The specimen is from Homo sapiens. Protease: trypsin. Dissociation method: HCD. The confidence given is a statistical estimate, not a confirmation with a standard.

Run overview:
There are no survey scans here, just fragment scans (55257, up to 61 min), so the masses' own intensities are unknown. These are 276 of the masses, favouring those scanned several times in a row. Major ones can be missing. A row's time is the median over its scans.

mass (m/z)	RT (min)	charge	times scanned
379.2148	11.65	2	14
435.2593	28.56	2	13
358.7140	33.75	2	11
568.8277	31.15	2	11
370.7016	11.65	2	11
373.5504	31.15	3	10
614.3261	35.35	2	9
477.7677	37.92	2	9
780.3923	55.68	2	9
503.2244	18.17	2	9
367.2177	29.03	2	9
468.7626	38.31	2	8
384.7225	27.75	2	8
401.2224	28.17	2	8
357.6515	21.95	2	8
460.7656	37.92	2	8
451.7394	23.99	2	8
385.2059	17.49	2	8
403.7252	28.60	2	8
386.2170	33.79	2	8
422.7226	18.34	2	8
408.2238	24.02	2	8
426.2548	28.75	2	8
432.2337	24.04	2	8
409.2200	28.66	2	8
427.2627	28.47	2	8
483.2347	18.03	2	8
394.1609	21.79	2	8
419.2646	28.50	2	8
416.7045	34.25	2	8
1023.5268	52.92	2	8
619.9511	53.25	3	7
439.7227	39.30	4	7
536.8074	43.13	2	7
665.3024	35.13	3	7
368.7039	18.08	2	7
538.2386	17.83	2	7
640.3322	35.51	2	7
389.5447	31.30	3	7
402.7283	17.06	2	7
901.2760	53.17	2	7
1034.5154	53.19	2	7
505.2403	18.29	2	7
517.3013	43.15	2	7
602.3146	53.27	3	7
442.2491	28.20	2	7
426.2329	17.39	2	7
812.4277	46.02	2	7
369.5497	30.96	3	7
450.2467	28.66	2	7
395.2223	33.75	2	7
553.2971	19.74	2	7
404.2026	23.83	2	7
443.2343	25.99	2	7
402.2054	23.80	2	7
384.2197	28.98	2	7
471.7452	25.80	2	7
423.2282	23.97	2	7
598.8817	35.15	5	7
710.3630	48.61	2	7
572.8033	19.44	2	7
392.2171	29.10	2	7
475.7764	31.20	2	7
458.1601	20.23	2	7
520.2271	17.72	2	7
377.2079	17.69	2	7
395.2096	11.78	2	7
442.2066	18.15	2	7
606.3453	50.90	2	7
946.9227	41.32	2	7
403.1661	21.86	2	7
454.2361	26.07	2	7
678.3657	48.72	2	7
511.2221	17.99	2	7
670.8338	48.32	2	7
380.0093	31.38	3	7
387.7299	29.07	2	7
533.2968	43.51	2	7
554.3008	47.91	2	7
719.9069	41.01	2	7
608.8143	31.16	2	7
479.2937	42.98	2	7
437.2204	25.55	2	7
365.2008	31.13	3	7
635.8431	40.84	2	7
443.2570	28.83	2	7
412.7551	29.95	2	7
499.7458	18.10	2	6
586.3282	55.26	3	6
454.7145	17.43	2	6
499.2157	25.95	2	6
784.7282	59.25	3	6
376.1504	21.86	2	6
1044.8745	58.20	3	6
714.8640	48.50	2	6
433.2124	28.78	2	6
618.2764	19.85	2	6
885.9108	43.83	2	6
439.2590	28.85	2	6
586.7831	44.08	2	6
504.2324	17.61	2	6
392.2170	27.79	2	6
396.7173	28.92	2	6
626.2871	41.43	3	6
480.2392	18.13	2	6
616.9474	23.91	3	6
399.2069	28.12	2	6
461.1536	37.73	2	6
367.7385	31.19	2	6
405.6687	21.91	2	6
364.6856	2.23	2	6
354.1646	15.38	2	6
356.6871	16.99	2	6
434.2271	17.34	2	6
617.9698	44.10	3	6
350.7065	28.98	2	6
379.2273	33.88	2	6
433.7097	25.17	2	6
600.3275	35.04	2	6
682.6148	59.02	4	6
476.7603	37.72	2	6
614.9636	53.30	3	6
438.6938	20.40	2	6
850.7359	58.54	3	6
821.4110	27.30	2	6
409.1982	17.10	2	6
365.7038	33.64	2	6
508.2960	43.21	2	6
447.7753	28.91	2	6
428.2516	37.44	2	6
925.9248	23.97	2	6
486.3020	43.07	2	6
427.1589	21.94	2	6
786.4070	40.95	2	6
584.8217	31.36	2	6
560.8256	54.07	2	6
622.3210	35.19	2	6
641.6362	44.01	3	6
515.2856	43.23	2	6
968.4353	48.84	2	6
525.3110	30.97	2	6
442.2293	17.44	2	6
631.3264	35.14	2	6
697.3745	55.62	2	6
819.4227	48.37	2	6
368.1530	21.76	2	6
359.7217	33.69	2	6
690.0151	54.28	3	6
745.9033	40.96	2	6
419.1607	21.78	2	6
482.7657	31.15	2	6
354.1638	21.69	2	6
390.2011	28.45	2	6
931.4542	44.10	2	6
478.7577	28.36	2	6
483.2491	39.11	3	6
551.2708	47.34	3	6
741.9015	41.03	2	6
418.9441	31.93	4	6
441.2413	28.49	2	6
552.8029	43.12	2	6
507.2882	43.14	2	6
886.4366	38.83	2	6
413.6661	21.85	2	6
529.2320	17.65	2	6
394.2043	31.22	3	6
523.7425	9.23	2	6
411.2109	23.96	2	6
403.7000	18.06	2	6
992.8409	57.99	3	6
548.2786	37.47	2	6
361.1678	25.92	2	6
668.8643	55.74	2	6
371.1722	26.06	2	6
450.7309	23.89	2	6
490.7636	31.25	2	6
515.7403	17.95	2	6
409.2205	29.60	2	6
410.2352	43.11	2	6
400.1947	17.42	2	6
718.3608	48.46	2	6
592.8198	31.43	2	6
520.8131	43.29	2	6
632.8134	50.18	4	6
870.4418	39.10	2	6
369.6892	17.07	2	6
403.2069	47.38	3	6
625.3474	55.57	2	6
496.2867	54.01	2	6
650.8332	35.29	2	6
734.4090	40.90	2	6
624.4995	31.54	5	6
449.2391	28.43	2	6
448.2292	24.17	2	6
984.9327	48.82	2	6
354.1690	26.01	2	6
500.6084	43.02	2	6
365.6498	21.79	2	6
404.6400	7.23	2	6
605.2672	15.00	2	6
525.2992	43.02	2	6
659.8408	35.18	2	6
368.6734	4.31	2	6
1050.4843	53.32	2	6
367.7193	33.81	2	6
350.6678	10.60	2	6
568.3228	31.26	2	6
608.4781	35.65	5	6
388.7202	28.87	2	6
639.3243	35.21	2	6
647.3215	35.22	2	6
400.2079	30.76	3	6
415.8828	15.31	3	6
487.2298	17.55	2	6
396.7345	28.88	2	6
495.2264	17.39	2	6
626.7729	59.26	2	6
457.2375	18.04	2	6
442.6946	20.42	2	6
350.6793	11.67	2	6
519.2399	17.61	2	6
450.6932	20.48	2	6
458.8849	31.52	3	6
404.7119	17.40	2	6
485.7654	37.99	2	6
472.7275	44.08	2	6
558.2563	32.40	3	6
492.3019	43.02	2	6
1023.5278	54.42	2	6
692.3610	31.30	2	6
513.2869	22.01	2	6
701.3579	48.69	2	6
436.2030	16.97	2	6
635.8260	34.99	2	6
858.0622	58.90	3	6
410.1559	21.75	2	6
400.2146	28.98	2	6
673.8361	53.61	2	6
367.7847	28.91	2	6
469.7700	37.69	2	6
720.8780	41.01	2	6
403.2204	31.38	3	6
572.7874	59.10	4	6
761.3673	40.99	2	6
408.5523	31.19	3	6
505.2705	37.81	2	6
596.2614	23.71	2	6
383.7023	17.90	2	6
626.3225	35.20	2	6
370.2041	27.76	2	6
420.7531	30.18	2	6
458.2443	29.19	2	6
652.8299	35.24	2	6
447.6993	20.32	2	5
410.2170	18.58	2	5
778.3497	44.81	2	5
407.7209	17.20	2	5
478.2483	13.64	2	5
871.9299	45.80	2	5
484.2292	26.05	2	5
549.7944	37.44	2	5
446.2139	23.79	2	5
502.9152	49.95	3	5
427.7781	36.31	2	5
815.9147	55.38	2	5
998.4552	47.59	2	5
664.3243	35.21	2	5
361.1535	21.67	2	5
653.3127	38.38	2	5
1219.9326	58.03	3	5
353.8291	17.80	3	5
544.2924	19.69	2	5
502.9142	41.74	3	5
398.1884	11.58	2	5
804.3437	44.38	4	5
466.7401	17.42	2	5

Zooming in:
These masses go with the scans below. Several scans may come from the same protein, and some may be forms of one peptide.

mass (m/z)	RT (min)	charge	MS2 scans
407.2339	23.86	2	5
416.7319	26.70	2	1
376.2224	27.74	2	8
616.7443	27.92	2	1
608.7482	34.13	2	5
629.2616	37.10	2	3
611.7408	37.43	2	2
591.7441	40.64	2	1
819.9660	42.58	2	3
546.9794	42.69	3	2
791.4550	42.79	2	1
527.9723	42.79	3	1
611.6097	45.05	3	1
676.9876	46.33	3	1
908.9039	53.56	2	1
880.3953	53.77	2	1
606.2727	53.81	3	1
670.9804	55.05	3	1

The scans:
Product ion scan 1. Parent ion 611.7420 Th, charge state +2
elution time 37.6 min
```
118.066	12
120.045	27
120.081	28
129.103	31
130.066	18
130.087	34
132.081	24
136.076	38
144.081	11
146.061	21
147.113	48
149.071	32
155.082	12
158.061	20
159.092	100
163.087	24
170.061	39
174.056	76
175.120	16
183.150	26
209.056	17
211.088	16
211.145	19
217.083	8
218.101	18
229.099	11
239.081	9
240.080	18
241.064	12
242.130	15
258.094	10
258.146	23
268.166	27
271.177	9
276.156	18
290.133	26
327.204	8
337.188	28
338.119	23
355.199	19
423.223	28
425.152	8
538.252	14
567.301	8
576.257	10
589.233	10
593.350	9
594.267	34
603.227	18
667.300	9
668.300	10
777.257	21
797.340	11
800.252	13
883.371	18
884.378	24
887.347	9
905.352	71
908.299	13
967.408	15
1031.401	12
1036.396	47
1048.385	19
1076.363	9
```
Assignments:
y1 +K: 147.113
y2 +E: 276.156
y3 +F: 423.223
y4 +D: 538.252
y5 +E: 667.300
y7 +SE[Cation:Na]: 905.352
y8 +M: 1036.396
b6: 800.252
b8 +FE: 1076.363
y1-H2O: 129.103
y1-NH3: 130.087
y2-H2O: 258.146
y7-H2O: 887.347
a2: 290.133
p-NH3^2: 603.227
Imm-F: 120.081
Imm-W: 159.092
Sequence: WMSEEDFEK with a sodium ion in place of a proton (+21.982 Da) (unlocalised) (0.90)

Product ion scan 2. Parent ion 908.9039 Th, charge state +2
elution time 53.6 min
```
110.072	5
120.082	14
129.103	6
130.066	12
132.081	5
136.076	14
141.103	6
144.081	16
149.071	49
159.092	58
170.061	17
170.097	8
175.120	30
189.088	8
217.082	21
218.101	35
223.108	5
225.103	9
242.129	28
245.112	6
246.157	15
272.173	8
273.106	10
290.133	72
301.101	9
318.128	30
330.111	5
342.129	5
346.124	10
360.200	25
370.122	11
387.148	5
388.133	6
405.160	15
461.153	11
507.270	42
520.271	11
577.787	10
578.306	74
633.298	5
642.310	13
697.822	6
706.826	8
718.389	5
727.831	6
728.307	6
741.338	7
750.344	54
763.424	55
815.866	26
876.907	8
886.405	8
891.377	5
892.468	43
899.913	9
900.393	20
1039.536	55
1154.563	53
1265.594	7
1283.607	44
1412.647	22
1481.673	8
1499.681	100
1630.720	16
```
Assignments:
y1 +R: 175.120
y2 +A: 246.157
y3 +N: 360.200
y4 +F: 507.270
y5 +A: 578.306
y6 +K[Carbamidomethyl]: 763.424
y7 +E: 892.468
y8 +F: 1039.536
y8^2: 520.271
y9 +D: 1154.563
y9^2: 577.787
y10 +E: 1283.607
y10^2: 642.310
y11 +E: 1412.647
y11^2: 706.826
y12 +S: 1499.681
y12^2: 750.344
y13 +M: 1630.720
y13^2: 815.866
b2 +WM: 318.128
b3 +S: 405.160
y10-H2O: 1265.594
y10-H2O^2: 633.298
y11-H2O^2: 697.822
y12-H2O: 1481.673
y12-H2O^2: 741.338
b3-H2O: 387.148
a2: 290.133
p-NH3^2: 900.393
int SE-CO: 189.088
int SE: 217.082
int SEE: 346.124
int SEED: 461.153
Imm-F: 120.082
Imm-W: 159.092
Sequence: WMSEEDFEK[Carbamidomethyl]AFNAR (0.90)

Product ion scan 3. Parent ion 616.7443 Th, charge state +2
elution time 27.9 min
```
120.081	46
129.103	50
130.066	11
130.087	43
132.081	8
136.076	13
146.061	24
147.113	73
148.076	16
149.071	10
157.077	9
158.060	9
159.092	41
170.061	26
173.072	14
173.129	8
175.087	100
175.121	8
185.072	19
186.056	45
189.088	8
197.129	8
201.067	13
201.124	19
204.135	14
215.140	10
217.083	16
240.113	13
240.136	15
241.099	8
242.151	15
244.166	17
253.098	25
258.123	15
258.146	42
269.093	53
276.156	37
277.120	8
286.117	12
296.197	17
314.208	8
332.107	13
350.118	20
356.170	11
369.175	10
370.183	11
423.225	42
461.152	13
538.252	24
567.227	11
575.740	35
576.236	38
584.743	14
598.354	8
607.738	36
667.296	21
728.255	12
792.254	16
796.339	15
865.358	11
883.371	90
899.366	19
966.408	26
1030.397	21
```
Against scan 1, the neutral mass is about 10.00 Da heavier. Shared peaks include that scan's y1, y2, y3, y4 and y5.
Assignments:
y1 +K: 147.113
y2 +E: 276.156
y3 +F: 423.225
y4 +D: 538.252
y5 +E: 667.296
y6 +E: 796.339
y7 +S: 883.371
b2 +WM[Dioxidation]: 350.118
y1-H2O: 129.103
y1-NH3: 130.087
y2-H2O: 258.146
y7-H2O: 865.358
b2-H2O: 332.107
b6-H2O: 792.254
p-H2O^2: 607.738
int SEED: 461.152
Imm-F: 120.081
Imm-W: 159.092
Sequence: WM[Dioxidation]SEEDFEK (0.75); alternatively W[Dioxidation]MSEEDFEK (0.15)

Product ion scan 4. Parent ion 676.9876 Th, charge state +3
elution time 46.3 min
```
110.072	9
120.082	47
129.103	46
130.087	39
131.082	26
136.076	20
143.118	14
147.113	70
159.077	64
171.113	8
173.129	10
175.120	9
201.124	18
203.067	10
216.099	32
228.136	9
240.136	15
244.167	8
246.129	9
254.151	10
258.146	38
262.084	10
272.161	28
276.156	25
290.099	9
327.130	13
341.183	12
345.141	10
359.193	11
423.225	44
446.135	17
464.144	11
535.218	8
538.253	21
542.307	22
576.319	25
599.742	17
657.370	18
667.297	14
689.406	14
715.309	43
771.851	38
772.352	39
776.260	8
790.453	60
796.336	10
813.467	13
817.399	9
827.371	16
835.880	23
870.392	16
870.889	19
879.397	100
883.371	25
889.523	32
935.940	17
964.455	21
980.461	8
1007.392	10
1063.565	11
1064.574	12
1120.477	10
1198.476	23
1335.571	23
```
Relative to scan 1, this peptide measures about 806.47 Da heavier. Recurring here: scan 1's y1, y2, y3, y4 and y5.
Assignments:
y1 +K: 147.113
y2 +E: 276.156
y3 +F: 423.225
y4 +D: 538.253
y5 +E: 667.297
y6 +E: 796.336
y7 +S: 883.371
y11^2: 715.309
y12^2 +L: 771.851
y13^2 +Q: 835.880
y14^2 +S: 879.397
y15^2 +L: 935.940
y16^2 +G: 964.455
b2 +TG: 159.077
b3 +L: 272.161
b4 +S: 359.193
b8: 813.467
y1-H2O: 129.103
y1-NH3: 130.087
y2-H2O: 258.146
y9-H2O: 1198.476
y9-H2O^2: 599.742
y13-NH3^2: 827.371
y14-H2O^2: 870.392
y14-NH3^2: 870.889
b3-H2O: 254.151
b4-H2O: 341.183
a2: 131.082
a3: 244.167
int GL-CO: 143.118
int GL: 171.113
int LS-CO: 173.129
int LS: 201.124
int SQ: 216.099
Imm-F: 120.082
y12^2 iso1: 772.352
Sequence: TGLSQLGRWM[Oxidation]SEEDFEK (0.98)

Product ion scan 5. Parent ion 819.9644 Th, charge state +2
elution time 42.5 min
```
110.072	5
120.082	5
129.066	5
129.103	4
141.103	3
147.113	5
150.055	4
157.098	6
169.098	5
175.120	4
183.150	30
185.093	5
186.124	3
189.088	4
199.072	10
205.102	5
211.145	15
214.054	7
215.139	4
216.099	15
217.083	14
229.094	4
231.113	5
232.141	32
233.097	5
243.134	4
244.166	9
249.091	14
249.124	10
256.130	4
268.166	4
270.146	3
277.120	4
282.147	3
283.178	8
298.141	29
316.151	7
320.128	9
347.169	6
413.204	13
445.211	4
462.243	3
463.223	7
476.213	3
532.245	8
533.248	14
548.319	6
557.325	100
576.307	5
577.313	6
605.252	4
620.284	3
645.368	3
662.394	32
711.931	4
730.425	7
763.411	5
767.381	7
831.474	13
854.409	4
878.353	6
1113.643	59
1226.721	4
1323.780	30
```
Assignments:
y1 +R: 175.120
y2 +G: 232.141
y7: 730.425
y8 +T: 831.474
y10 +PK[Carbamidomethyl]: 1113.643
y10^2: 557.325
y11 +I: 1226.721
y12 +P: 1323.780
y12^2: 662.394
y13^2 +V: 711.931
b2 +DT: 217.083
b3 +V: 316.151
b4 +P: 413.204
y10-H2O^2: 548.319
b2-H2O: 199.072
b3-H2O: 298.141
a2: 189.088
int PI-CO: 183.150
int PI: 211.145
int SQ: 216.099
int PK[Carbamidomethyl]: 283.178
Sequence: DTVPIPK[Carbamidomethyl]TGLSQLGR (0.75); alternatively anything else (0.25)

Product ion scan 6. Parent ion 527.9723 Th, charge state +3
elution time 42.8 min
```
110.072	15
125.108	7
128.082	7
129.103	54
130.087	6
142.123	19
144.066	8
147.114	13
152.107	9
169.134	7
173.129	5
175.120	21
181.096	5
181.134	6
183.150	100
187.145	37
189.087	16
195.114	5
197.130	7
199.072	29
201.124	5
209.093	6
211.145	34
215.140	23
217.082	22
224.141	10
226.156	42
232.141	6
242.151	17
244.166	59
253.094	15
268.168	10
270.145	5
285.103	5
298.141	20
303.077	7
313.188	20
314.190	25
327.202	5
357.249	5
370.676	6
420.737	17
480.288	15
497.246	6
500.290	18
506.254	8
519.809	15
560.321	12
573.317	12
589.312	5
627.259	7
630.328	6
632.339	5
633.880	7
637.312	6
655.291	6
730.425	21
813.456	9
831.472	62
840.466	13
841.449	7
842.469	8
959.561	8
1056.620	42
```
Assignments:
y1 +R: 175.120
y2 +G: 232.141
y5 +SQL: 560.321
y7 +GL: 730.425
y8 +T: 831.472
y9 +K: 959.561
y9^2: 480.288
y10 +P: 1056.620
y12^2 +PI: 633.880
b2 +DT: 217.082
y8-H2O: 813.456
y10-H2O^2: 519.809
b2-H2O: 199.072
b3-H2O: 298.141
a2: 189.087
int PKT: 327.202
Sequence: DTVPIPKTGLSQLGR (0.99)

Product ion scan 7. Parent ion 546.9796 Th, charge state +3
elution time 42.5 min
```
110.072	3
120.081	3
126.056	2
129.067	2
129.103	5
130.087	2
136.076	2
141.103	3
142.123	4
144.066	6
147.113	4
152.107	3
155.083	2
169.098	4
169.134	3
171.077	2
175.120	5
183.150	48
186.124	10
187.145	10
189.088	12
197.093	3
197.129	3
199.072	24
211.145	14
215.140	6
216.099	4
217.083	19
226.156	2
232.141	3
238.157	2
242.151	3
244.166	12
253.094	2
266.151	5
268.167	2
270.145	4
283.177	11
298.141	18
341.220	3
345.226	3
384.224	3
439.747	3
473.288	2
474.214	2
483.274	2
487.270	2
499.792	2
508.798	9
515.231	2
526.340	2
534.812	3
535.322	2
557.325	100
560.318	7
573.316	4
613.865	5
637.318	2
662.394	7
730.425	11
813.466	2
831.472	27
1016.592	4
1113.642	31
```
Relative to scan 6, the neutral mass is about 57.02 Da heavier. Recurring here: that scan's b2, y1, y2, y5, y7 and y8. Shifted by that mass, divided by the ion's charge: that scan's y9 to 1016.592, y9^2 to 508.798, y10 to 1113.642, y12^2 to 662.394.
Assignments:
y1 +R: 175.120
y2 +G: 232.141
y3 +L: 345.226
y4 +Q: 473.288
y5 +S: 560.318
y7 +GL: 730.425
y8 +T: 831.472
y9 +K[Carbamidomethyl]: 1016.592
y9^2: 508.798
y10 +P: 1113.642
y10^2: 557.325
y11^2 +I: 613.865
y12^2 +P: 662.394
b2 +DT: 217.083
y8-H2O: 813.466
y9-H2O^2: 499.792
b2-H2O: 199.072
b3-H2O: 298.141
a2: 189.088
int VP-CO: 169.134
int PI-CO: 183.150
int VP: 197.129
int PI: 211.145
int SQ: 216.099
int QL: 242.151
int PK[Carbamidomethyl]: 283.177
int PK[Carbamidomethyl]T: 384.224
Sequence: DTVPIPK[Carbamidomethyl]TGLSQLGR (0.90)

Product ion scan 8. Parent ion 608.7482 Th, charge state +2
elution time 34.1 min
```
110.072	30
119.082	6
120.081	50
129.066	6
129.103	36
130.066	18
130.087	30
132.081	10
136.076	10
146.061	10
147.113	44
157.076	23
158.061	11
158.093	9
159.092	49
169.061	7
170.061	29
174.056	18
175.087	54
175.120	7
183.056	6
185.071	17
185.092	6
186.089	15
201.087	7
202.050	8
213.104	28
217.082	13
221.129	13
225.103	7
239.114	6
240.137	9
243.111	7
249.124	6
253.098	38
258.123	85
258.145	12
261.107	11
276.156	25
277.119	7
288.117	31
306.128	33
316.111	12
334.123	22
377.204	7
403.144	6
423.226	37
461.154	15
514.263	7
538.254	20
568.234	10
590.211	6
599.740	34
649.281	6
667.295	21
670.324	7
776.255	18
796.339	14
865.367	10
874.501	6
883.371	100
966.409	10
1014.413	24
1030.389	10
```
Compared with scan 4, this peptide measures about 812.46 Da lighter. The peaks in common include scan 4's y1, y2, y3, y4, y5, y6 and y7.
Assignments:
y1 +K: 147.113
y2 +E: 276.156
y3 +F: 423.226
y4 +D: 538.254
y5 +E: 667.295
y6 +E: 796.339
y7 +S: 883.371
b2 +WM[Oxidation]: 334.123
y1-H2O: 129.103
y1-NH3: 130.087
y2-H2O: 258.145
y5-H2O: 649.281
y7-H2O: 865.367
y8-CH4SO: 966.409
b2-H2O: 316.111
b3-H2O: 403.144
b6-H2O: 776.255
a2: 306.128
p-H2O^2: 599.740
int SE: 217.082
int FE-CO: 249.124
int FE: 277.119
int SEED: 461.154
Imm-F: 120.081
Imm-W: 159.092
Sequence: WM[Oxidation]SEEDFEK (0.98)

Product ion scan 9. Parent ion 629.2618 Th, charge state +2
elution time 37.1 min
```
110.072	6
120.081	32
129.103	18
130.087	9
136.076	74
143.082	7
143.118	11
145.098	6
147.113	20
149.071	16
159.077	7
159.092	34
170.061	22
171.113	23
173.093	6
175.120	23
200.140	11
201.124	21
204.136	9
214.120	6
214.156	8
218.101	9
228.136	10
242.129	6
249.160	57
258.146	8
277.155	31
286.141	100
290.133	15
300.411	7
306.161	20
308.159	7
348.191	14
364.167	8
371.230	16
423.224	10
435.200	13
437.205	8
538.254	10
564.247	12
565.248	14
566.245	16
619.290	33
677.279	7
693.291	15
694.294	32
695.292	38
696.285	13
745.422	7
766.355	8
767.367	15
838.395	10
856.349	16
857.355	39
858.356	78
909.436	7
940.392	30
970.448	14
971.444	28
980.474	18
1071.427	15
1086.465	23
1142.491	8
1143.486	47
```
Assignments:
y1 +K: 147.113
y3 +FE: 423.224
y4 +D: 538.254
y7 +SE[Carbamidomethyl]E: 940.392
y8 +M: 1071.427
y1-H2O: 129.103
y1-NH3: 130.087
y2-H2O: 258.146
a2: 290.133
Imm-F: 120.081
Imm-W: 159.092
Sequence: WMSE[Carbamidomethyl]EDFEK (0.20); alternatively WMSEE[Carbamidomethyl]DFEK (0.20); alternatively anything else (0.60)

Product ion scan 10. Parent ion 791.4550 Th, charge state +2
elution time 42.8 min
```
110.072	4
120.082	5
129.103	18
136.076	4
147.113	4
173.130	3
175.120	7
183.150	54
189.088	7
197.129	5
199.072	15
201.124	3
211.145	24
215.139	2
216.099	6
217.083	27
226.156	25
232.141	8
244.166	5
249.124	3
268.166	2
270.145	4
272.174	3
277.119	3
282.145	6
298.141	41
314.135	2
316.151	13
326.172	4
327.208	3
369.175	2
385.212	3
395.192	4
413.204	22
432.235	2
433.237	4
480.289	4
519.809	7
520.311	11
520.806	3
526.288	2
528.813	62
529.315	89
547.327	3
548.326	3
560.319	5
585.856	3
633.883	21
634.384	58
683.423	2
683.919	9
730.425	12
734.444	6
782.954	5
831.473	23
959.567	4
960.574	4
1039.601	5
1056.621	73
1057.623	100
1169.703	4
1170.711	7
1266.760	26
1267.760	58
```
The same neutral mass as scan 6, at another charge and at about the same time. The peaks in common include scan 6's y2, y5, y7, y8, y9, y9^2, y10 and y12^2.
Assignments:
y1 +R: 175.120
y2 +G: 232.141
y5 +SQL: 560.319
y7 +GL: 730.425
y8 +T: 831.473
y9 +K: 959.567
y9^2: 480.289
y10 +P: 1056.621
y10^2: 528.813
y11 +I: 1169.703
y12 +P: 1266.760
y12^2: 633.883
y13^2 +V: 683.423
b2 +DT: 217.083
b3 +V: 316.151
b4 +P: 413.204
b5 +I: 526.288
y10-NH3: 1039.601
y10-H2O^2: 519.809
b2-H2O: 199.072
b3-H2O: 298.141
b4-H2O: 395.192
a2: 189.088
a4: 385.212
int TV-CO: 173.130
int PI-CO: 183.150
int VP: 197.129
int TV: 201.124
int PI: 211.145
int SQ: 216.099
int PK: 226.156
y9 iso1: 960.574
Sequence: DTVPIPKTGLSQLGR (0.99)

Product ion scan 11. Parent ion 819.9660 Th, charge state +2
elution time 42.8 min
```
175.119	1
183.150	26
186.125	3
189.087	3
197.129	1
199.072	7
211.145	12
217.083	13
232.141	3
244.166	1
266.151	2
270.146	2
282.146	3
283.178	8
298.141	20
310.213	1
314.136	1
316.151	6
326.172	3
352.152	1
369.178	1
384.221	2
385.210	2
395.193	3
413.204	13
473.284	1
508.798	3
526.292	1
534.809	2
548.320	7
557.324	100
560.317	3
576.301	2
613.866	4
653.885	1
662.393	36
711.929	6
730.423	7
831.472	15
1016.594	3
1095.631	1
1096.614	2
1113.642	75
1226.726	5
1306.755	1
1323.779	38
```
Same neutral mass as scan 7, in a different charge state and at about the same time. The peaks in common include that scan's y7, y8, y9, y9^2, y10, y10^2, y11^2 and y12^2.
Assignments:
y1 +R: 175.119
y2 +G: 232.141
y4 +QL: 473.284
y5 +S: 560.317
y7 +GL: 730.423
y8 +T: 831.472
y9 +K[Carbamidomethyl]: 1016.594
y9^2: 508.798
y10 +P: 1113.642
y10^2: 557.324
y11 +I: 1226.726
y11^2: 613.866
y12 +P: 1323.779
y12^2: 662.393
y13^2 +V: 711.929
b2 +DT: 217.083
b3 +V: 316.151
b4 +P: 413.204
b5 +I: 526.292
y10-H2O: 1095.631
y10-NH3: 1096.614
y10-H2O^2: 548.320
y12-NH3: 1306.755
y12-NH3^2: 653.885
b2-H2O: 199.072
b3-H2O: 298.141
b4-H2O: 395.193
a2: 189.087
a4: 385.210
int PI-CO: 183.150
int VP: 197.129
int PI: 211.145
int PK[Carbamidomethyl]: 283.178
int VPI: 310.213
Sequence: DTVPIPK[Carbamidomethyl]TGLSQLGR (0.90)

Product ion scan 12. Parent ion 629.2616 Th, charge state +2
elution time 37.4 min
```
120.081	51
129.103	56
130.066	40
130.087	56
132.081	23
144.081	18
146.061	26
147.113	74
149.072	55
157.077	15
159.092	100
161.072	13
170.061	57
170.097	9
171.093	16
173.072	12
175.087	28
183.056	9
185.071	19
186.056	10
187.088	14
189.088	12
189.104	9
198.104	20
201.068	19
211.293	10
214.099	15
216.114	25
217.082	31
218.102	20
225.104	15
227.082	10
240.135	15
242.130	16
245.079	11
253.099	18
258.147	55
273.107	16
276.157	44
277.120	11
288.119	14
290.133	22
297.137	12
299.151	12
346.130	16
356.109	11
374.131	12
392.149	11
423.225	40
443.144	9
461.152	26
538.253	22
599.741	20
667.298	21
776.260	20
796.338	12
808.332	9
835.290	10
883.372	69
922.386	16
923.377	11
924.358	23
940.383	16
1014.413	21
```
Against scan 1, this peptide measures about 35.04 Da heavier. The peaks in common include scan 1's y1, y2, y3, y4 and y5. Moved by the same mass: that scan's b6 to 835.290.
Assignments:
y1 +K: 147.113
y2 +E: 276.157
y3 +F: 423.225
y4 +D: 538.253
y5 +E: 667.298
y6 +E: 796.338
y7 +S: 883.372
y8 +M: 1014.413
b6: 835.290
y1-H2O: 129.103
y1-NH3: 130.087
y2-H2O: 258.147
a1: 216.114
int EDF: 392.149
int SEED: 461.152
Imm-F: 120.081
Imm-W: 159.092
Sequence: [Carbamidomethyl]-WMSEEDFEK (0.85); alternatively anything else (0.15)

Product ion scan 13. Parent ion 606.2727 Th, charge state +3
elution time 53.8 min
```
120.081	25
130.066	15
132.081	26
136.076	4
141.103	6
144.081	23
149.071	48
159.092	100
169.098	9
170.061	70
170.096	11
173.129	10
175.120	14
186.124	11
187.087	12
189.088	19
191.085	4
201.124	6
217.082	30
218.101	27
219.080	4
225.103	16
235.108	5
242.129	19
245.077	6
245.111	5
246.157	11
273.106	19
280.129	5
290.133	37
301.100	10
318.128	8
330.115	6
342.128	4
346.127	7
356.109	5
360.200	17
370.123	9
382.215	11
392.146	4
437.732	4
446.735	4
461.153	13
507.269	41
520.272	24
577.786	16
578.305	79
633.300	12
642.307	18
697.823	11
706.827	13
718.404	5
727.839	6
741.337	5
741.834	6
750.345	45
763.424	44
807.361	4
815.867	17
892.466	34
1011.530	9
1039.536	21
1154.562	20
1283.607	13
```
The same neutral mass as scan 2, in a different charge state and at about the same time. The peaks in common include scan 2's y8^2, y9, y9^2, y10, y10^2, y11^2, y12^2 and y13^2.
Assignments:
y1 +R: 175.120
y2 +A: 246.157
y3 +N: 360.200
y4 +F: 507.269
y5 +A: 578.305
y6 +K[Carbamidomethyl]: 763.424
y6^2: 382.215
y7 +E: 892.466
y7^2: 446.735
y8 +F: 1039.536
y8^2: 520.272
y9 +D: 1154.562
y9^2: 577.786
y10 +E: 1283.607
y10^2: 642.307
y11^2 +E: 706.827
y12^2 +S: 750.345
y13^2 +M: 815.867
b2 +WM: 318.128
y7-H2O^2: 437.732
y10-H2O^2: 633.300
y11-H2O^2: 697.823
y12-H2O^2: 741.337
y12-NH3^2: 741.834
a2: 290.133
int SE-CO: 189.088
int MS-CO: 191.085
int SE: 217.082
int MS: 219.080
int ED: 245.077
int SEE: 346.127
int EDF: 392.146
int SEED: 461.153
Imm-F: 120.081
Imm-W: 159.092
Sequence: WMSEEDFEK[Carbamidomethyl]AFNAR (0.90)

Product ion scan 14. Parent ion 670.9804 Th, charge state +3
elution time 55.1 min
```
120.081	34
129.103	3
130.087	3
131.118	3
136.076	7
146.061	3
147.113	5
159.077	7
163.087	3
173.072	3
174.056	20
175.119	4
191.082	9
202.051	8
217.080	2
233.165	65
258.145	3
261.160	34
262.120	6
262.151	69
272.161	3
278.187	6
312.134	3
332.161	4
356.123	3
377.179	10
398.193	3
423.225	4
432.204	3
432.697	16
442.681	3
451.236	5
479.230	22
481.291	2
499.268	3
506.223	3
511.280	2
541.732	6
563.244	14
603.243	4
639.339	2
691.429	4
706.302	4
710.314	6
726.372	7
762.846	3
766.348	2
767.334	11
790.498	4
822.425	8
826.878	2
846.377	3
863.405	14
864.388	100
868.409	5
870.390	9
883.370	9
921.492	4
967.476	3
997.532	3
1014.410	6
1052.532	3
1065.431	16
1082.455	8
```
Assignments: nothing assigned
Sequence: unassigned

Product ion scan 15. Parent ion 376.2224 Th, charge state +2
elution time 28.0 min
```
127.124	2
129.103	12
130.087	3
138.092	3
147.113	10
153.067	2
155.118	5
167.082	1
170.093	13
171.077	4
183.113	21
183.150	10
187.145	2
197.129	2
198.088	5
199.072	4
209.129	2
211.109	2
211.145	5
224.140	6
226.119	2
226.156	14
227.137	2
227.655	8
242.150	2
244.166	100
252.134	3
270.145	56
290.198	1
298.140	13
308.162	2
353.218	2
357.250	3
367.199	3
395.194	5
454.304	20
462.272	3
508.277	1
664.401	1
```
Assignments:
y1 +K: 147.113
y2 +P: 244.166
y3 +I: 357.250
y4 +P: 454.304
y4^2: 227.655
b2 +D[Dehydrated]T: 199.072
b3 +V: 298.140
b4 +P: 395.194
b5 +I: 508.277
y1-H2O: 129.103
y1-NH3: 130.087
y2-H2O: 226.156
y2-NH3: 227.137
a2: 171.077
a3: 270.145
a4: 367.199
int PI-CO: 183.150
int VP: 197.129
int PI: 211.145
Sequence: D[Dehydrated]TVPIPK (0.45); alternatively DT[Dehydrated]VPIPK (0.40)

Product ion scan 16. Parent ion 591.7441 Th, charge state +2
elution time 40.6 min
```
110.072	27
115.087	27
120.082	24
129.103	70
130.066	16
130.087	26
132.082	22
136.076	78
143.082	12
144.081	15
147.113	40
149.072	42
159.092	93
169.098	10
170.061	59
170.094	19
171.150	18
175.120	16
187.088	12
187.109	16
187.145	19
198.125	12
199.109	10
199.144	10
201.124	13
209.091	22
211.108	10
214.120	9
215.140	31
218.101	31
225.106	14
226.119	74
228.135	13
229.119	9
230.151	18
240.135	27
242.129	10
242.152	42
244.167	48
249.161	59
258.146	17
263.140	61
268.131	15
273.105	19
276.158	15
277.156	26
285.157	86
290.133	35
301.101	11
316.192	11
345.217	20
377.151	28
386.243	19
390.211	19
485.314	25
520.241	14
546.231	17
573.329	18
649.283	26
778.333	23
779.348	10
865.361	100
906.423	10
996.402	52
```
Assignments:
y1 +K: 147.113
y2 +E: 276.158
y4 +D[Dehydrated]F: 520.241
y5 +E: 649.283
y6 +E: 778.333
y7 +S: 865.361
y8 +M: 996.402
y1-H2O: 129.103
y1-NH3: 130.087
y2-H2O: 258.146
a2: 290.133
Imm-F: 120.082
Imm-W: 159.092
Sequence: WMSEED[Dehydrated]FEK (0.45); alternatively WMSEEDFE[Dehydrated]K (0.45); alternatively anything else (0.10)

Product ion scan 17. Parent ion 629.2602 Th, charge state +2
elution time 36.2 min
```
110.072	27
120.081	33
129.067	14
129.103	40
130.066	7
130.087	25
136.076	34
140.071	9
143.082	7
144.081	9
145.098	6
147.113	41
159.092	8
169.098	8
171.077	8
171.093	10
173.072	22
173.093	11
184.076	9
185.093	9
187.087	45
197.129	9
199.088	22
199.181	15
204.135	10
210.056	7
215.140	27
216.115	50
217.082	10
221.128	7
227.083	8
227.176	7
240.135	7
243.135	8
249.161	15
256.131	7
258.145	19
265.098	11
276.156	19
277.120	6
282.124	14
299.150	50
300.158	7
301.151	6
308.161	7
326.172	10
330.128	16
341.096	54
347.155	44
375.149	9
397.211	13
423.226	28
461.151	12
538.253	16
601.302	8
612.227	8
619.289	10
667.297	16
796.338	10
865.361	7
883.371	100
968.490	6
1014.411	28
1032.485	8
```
The same precursor as scan 12. The peaks in common include scan 12's y1, y2, y3, y4, y5, y6, y7 and y8.
Assignments:
y1 +K: 147.113
y2 +E: 276.156
y3 +F: 423.226
y4 +D: 538.253
y5 +E: 667.297
y6 +E: 796.338
y7 +S: 883.371
y8 +M: 1014.411
b2 +[Carbamidomethyl]-WM: 375.149
y1-H2O: 129.103
y1-NH3: 130.087
y2-H2O: 258.145
y7-H2O: 865.361
a1: 216.115
a2: 347.155
int SE: 217.082
int FE: 277.120
int SEED: 461.151
Imm-F: 120.081
Imm-W: 159.092
Sequence: [Carbamidomethyl]-WMSEEDFEK (0.85); alternatively anything else (0.15)

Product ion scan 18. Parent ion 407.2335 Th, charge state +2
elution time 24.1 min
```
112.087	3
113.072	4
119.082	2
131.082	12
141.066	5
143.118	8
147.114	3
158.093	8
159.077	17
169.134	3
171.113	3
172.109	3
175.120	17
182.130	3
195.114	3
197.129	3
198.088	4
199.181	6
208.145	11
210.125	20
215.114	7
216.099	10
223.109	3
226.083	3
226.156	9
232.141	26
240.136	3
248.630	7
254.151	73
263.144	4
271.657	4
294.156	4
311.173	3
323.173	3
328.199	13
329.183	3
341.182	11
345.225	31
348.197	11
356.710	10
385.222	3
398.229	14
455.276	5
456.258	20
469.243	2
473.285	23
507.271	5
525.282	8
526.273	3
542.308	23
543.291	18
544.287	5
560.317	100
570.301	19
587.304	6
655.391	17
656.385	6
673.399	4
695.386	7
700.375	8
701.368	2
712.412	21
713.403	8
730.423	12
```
Against scan 7, this peptide measures about 825.46 Da lighter. Recurring here: scan 7's y1, y2, y3 and y4.
Assignments:
y1 +R: 175.120
y2 +G: 232.141
y3 +L: 345.225
y4 +Q: 473.285
y5 +S[Dehydrated]: 542.308
y5^2: 271.657
y6 +L: 655.391
y6^2: 328.199
y7 +G: 712.412
y7^2: 356.710
b2 +TG: 159.077
b4 +LS[Dehydrated]: 341.182
b5 +Q: 469.243
y1-NH3: 158.093
y2-NH3: 215.114
y4-H2O: 455.276
y4-NH3: 456.258
y5-NH3: 525.282
y5-NH3^2: 263.144
y7-NH3: 695.386
y7-NH3^2: 348.197
b2-H2O: 141.066
b3-H2O: 254.151
b4-H2O: 323.173
a2: 131.082
p-H2O^2: 398.229
int GL-CO: 143.118
int GL: 171.113
int S[Dehydrated]Q: 198.088
int GLS[Dehydrated]: 240.136
int LS[Dehydrated]Q: 311.173
Imm-R-NH3: 112.087
Sequence: TGLS[Dehydrated]QLGR (0.80); alternatively anything else (0.20)

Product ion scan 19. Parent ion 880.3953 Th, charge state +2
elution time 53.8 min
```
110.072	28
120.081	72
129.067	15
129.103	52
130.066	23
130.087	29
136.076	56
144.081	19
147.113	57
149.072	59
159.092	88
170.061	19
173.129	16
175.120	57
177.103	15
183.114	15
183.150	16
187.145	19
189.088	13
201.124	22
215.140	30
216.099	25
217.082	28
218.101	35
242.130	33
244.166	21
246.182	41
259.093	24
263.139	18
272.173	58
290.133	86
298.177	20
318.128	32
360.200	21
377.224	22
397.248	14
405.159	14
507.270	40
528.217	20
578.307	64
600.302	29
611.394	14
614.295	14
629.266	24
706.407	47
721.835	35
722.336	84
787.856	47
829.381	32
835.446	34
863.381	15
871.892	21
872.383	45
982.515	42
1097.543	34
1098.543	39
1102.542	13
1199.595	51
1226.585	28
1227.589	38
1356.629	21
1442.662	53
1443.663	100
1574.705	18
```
Relative to scan 2, the neutral mass is about 57.02 Da lighter. Shared peaks include scan 2's b2, b3, y1, y3, y4 and y5. Moved by the same mass: scan 2's y6 to 706.407, y7 to 835.446, y8 to 982.515, y9 to 1097.543, y10 to 1226.585.
Assignments:
y1 +R: 175.120
y3 +NA: 360.200
y4 +F: 507.270
y5 +A: 578.307
y6 +K: 706.407
y7 +E: 835.446
y8 +F: 982.515
y9 +D: 1097.543
y10 +E: 1226.585
y12 +SE: 1442.662
y12^2: 721.835
b2 +WM: 318.128
b3 +S: 405.159
a2: 290.133
Imm-F: 120.081
Imm-W: 159.092
y9 iso1: 1098.543
y10 iso1: 1227.589
Sequence: WMSEEDFEKAFNAR (0.99)

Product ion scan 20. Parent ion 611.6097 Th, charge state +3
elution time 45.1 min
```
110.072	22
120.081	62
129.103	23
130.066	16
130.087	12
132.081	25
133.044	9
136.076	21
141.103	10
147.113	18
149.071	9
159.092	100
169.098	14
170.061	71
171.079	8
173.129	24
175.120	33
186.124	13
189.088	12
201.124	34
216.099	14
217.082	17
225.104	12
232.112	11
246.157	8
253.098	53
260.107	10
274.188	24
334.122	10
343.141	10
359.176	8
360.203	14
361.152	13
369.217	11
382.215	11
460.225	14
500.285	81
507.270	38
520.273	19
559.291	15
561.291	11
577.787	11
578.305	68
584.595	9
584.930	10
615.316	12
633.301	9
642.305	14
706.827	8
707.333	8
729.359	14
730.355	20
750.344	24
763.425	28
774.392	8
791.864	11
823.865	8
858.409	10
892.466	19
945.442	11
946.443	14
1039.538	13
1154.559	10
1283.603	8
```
Relative to scan 13, this peptide measures about 16.01 Da heavier. The peaks in common include scan 13's y8, y8^2, y9, y9^2, y10, y10^2, y11^2 and y12^2. Moved by the same mass, divided by the ion's charge: scan 13's y13^2 to 823.865.
Assignments:
y1 +R: 175.120
y2 +A: 246.157
y3 +N: 360.203
y4 +F: 507.270
y5 +A: 578.305
y6 +K[Carbamidomethyl]: 763.425
y6^2: 382.215
y7 +E: 892.466
y8 +F: 1039.538
y8^2: 520.273
y9 +D: 1154.559
y9^2: 577.787
y10 +E: 1283.603
y10^2: 642.305
y11^2 +E: 706.827
y12^2 +S: 750.344
y13^2 +M[Oxidation]: 823.865
b2 +WM[Oxidation]: 334.122
y10-H2O^2: 633.301
y13-CH4SO^2: 791.864
int SE-CO: 189.088
int SE: 217.082
Imm-F: 120.081
Imm-W: 159.092
y11^2 iso1: 707.333
Sequence: WM[Oxidation]SEEDFEK[Carbamidomethyl]AFNAR (0.90)

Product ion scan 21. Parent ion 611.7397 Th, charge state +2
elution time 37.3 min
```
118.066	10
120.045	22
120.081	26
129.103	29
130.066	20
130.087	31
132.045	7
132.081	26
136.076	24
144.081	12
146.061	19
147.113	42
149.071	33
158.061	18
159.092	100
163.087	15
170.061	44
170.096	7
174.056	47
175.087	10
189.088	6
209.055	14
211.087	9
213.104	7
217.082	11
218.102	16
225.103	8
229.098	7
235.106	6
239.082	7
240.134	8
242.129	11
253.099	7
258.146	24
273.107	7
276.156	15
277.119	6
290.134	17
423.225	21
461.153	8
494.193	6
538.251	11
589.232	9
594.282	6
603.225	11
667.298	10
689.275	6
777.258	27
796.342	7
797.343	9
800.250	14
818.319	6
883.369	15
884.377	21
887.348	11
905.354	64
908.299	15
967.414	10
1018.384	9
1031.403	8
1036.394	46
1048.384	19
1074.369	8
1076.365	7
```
Same precursor as scan 1 and at about the same time. Shared peaks include scan 1's b8, y1, y2, y3, y4, y5, y7 and y8.
Assignments:
y1 +K: 147.113
y2 +E: 276.156
y3 +F: 423.225
y4 +D: 538.251
y5 +E: 667.298
y6 +E[Cation:Na]: 818.319
y7 +S: 905.354
y8 +M: 1036.394
b6: 800.250
b8 +FE: 1076.365
y1-H2O: 129.103
y1-NH3: 130.087
y2-H2O: 258.146
y7-H2O: 887.348
y8-H2O: 1018.384
a2: 290.134
p-NH3^2: 603.225
int FE: 277.119
Imm-F: 120.081
Imm-W: 159.092
Sequence: WMSEEDFEK and a sodium ion in place of a proton (+21.982 Da), position not fixed by the fragments (0.90)

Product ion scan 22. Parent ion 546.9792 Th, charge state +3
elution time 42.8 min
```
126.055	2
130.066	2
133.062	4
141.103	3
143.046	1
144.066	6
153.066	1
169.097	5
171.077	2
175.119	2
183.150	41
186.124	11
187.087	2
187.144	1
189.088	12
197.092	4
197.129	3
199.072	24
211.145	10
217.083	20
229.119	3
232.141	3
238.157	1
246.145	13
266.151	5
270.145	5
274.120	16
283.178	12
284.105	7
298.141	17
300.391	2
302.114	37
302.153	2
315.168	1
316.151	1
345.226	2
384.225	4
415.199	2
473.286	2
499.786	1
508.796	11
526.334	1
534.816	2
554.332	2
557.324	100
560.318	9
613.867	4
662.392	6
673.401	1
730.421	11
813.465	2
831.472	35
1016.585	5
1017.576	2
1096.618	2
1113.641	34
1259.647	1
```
Same precursor as scan 7 and at about the same time. Recurring here: scan 7's y7, y8, y9, y9^2, y10, y10^2, y11^2 and y12^2.
Assignments:
y1 +R: 175.119
y2 +G: 232.141
y3 +L: 345.226
y4 +Q: 473.286
y5 +S: 560.318
y6 +L: 673.401
y7 +G: 730.421
y8 +T: 831.472
y9 +K[Carbamidomethyl]: 1016.585
y9^2: 508.796
y10 +P: 1113.641
y10^2: 557.324
y11^2 +I: 613.867
y12^2 +P: 662.392
b2 +DT: 217.083
b3 +V: 316.151
y8-H2O: 813.465
y10-NH3: 1096.618
b2-H2O: 199.072
b3-H2O: 298.141
a2: 189.088
int PI-CO: 183.150
int VP: 197.129
int PI: 211.145
int PK[Carbamidomethyl]: 283.178
int PK[Carbamidomethyl]T: 384.225
int PK[Carbamidomethyl]TGL: 554.332
Sequence: DTVPIPK[Carbamidomethyl]TGLSQLGR (0.90)

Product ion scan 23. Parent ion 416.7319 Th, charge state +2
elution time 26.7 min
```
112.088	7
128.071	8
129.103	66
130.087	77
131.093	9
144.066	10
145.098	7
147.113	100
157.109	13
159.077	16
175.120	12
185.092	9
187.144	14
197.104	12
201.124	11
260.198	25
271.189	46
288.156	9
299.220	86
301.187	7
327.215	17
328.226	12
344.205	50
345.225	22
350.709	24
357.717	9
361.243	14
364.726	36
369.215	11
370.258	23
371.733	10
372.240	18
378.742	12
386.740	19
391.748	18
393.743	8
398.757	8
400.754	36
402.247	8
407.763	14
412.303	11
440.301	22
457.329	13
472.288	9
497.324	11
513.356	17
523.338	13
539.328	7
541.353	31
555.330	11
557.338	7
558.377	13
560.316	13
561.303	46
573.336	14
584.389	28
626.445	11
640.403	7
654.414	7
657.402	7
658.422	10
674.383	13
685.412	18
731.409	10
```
Assignments:
y1 +R: 175.120
y3 +LG: 345.225
y5 +SQ[Deamidated]: 561.303
y6 +L: 674.383
y7 +G: 731.409
b2 +TG: 159.077
y1-H2O: 157.109
y3-H2O: 327.215
Imm-R-NH3: 112.088
Sequence: TGLSQ[Deamidated]LGR (0.80); alternatively anything else (0.20)

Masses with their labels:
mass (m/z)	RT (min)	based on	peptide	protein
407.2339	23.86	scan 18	TGLS[Dehydrated]QLGR (uncertain)	PCK1, if the peptide is right
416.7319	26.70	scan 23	TGLSQ[Deamidated]LGR (uncertain)	PCK1, if the peptide is right
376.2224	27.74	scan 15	D[Dehydrated]TVPIPK (site uncertain)	PCK1
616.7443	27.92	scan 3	WM[Dioxidation]SEEDFEK (site uncertain)	PCK1
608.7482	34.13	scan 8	WM[Oxidation]SEEDFEK	PCK1
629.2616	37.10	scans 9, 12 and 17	[Carbamidomethyl]-WMSEEDFEK	PCK1
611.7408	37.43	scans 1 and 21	WMSEEDFEK, carrying a sodium ion in place of a proton (+21.982 Da) at an undetermined site	PCK1
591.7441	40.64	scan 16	WMSEED[Dehydrated]FEK (site uncertain)	PCK1
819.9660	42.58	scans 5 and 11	DTVPIPK[Carbamidomethyl]TGLSQLGR	PCK1
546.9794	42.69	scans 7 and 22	DTVPIPK[Carbamidomethyl]TGLSQLGR	PCK1
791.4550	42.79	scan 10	DTVPIPKTGLSQLGR	PCK1
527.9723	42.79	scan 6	DTVPIPKTGLSQLGR	PCK1
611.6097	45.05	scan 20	WM[Oxidation]SEEDFEK[Carbamidomethyl]AFNAR	PCK1
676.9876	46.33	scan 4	TGLSQLGRWM[Oxidation]SEEDFEK	PCK1
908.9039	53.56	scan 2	WMSEEDFEK[Carbamidomethyl]AFNAR	PCK1
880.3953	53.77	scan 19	WMSEEDFEKAFNAR	PCK1
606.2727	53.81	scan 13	WMSEEDFEK[Carbamidomethyl]AFNAR	PCK1
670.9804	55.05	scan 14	unknown	-

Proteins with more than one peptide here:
- Scans 1, 2, 3, 4, 6, 7, 8, 10, 11, 12, 13, 15, 16, 17, 19, 20, 21 and 22: 5 peptides of Phosphoenolpyruvate carboxykinase, cytosolic [GTP] (PCK1, P35558). These scans cover residues 101-129 of its 622 residues. Scans 5, 9, 18 and 23 may belong here too.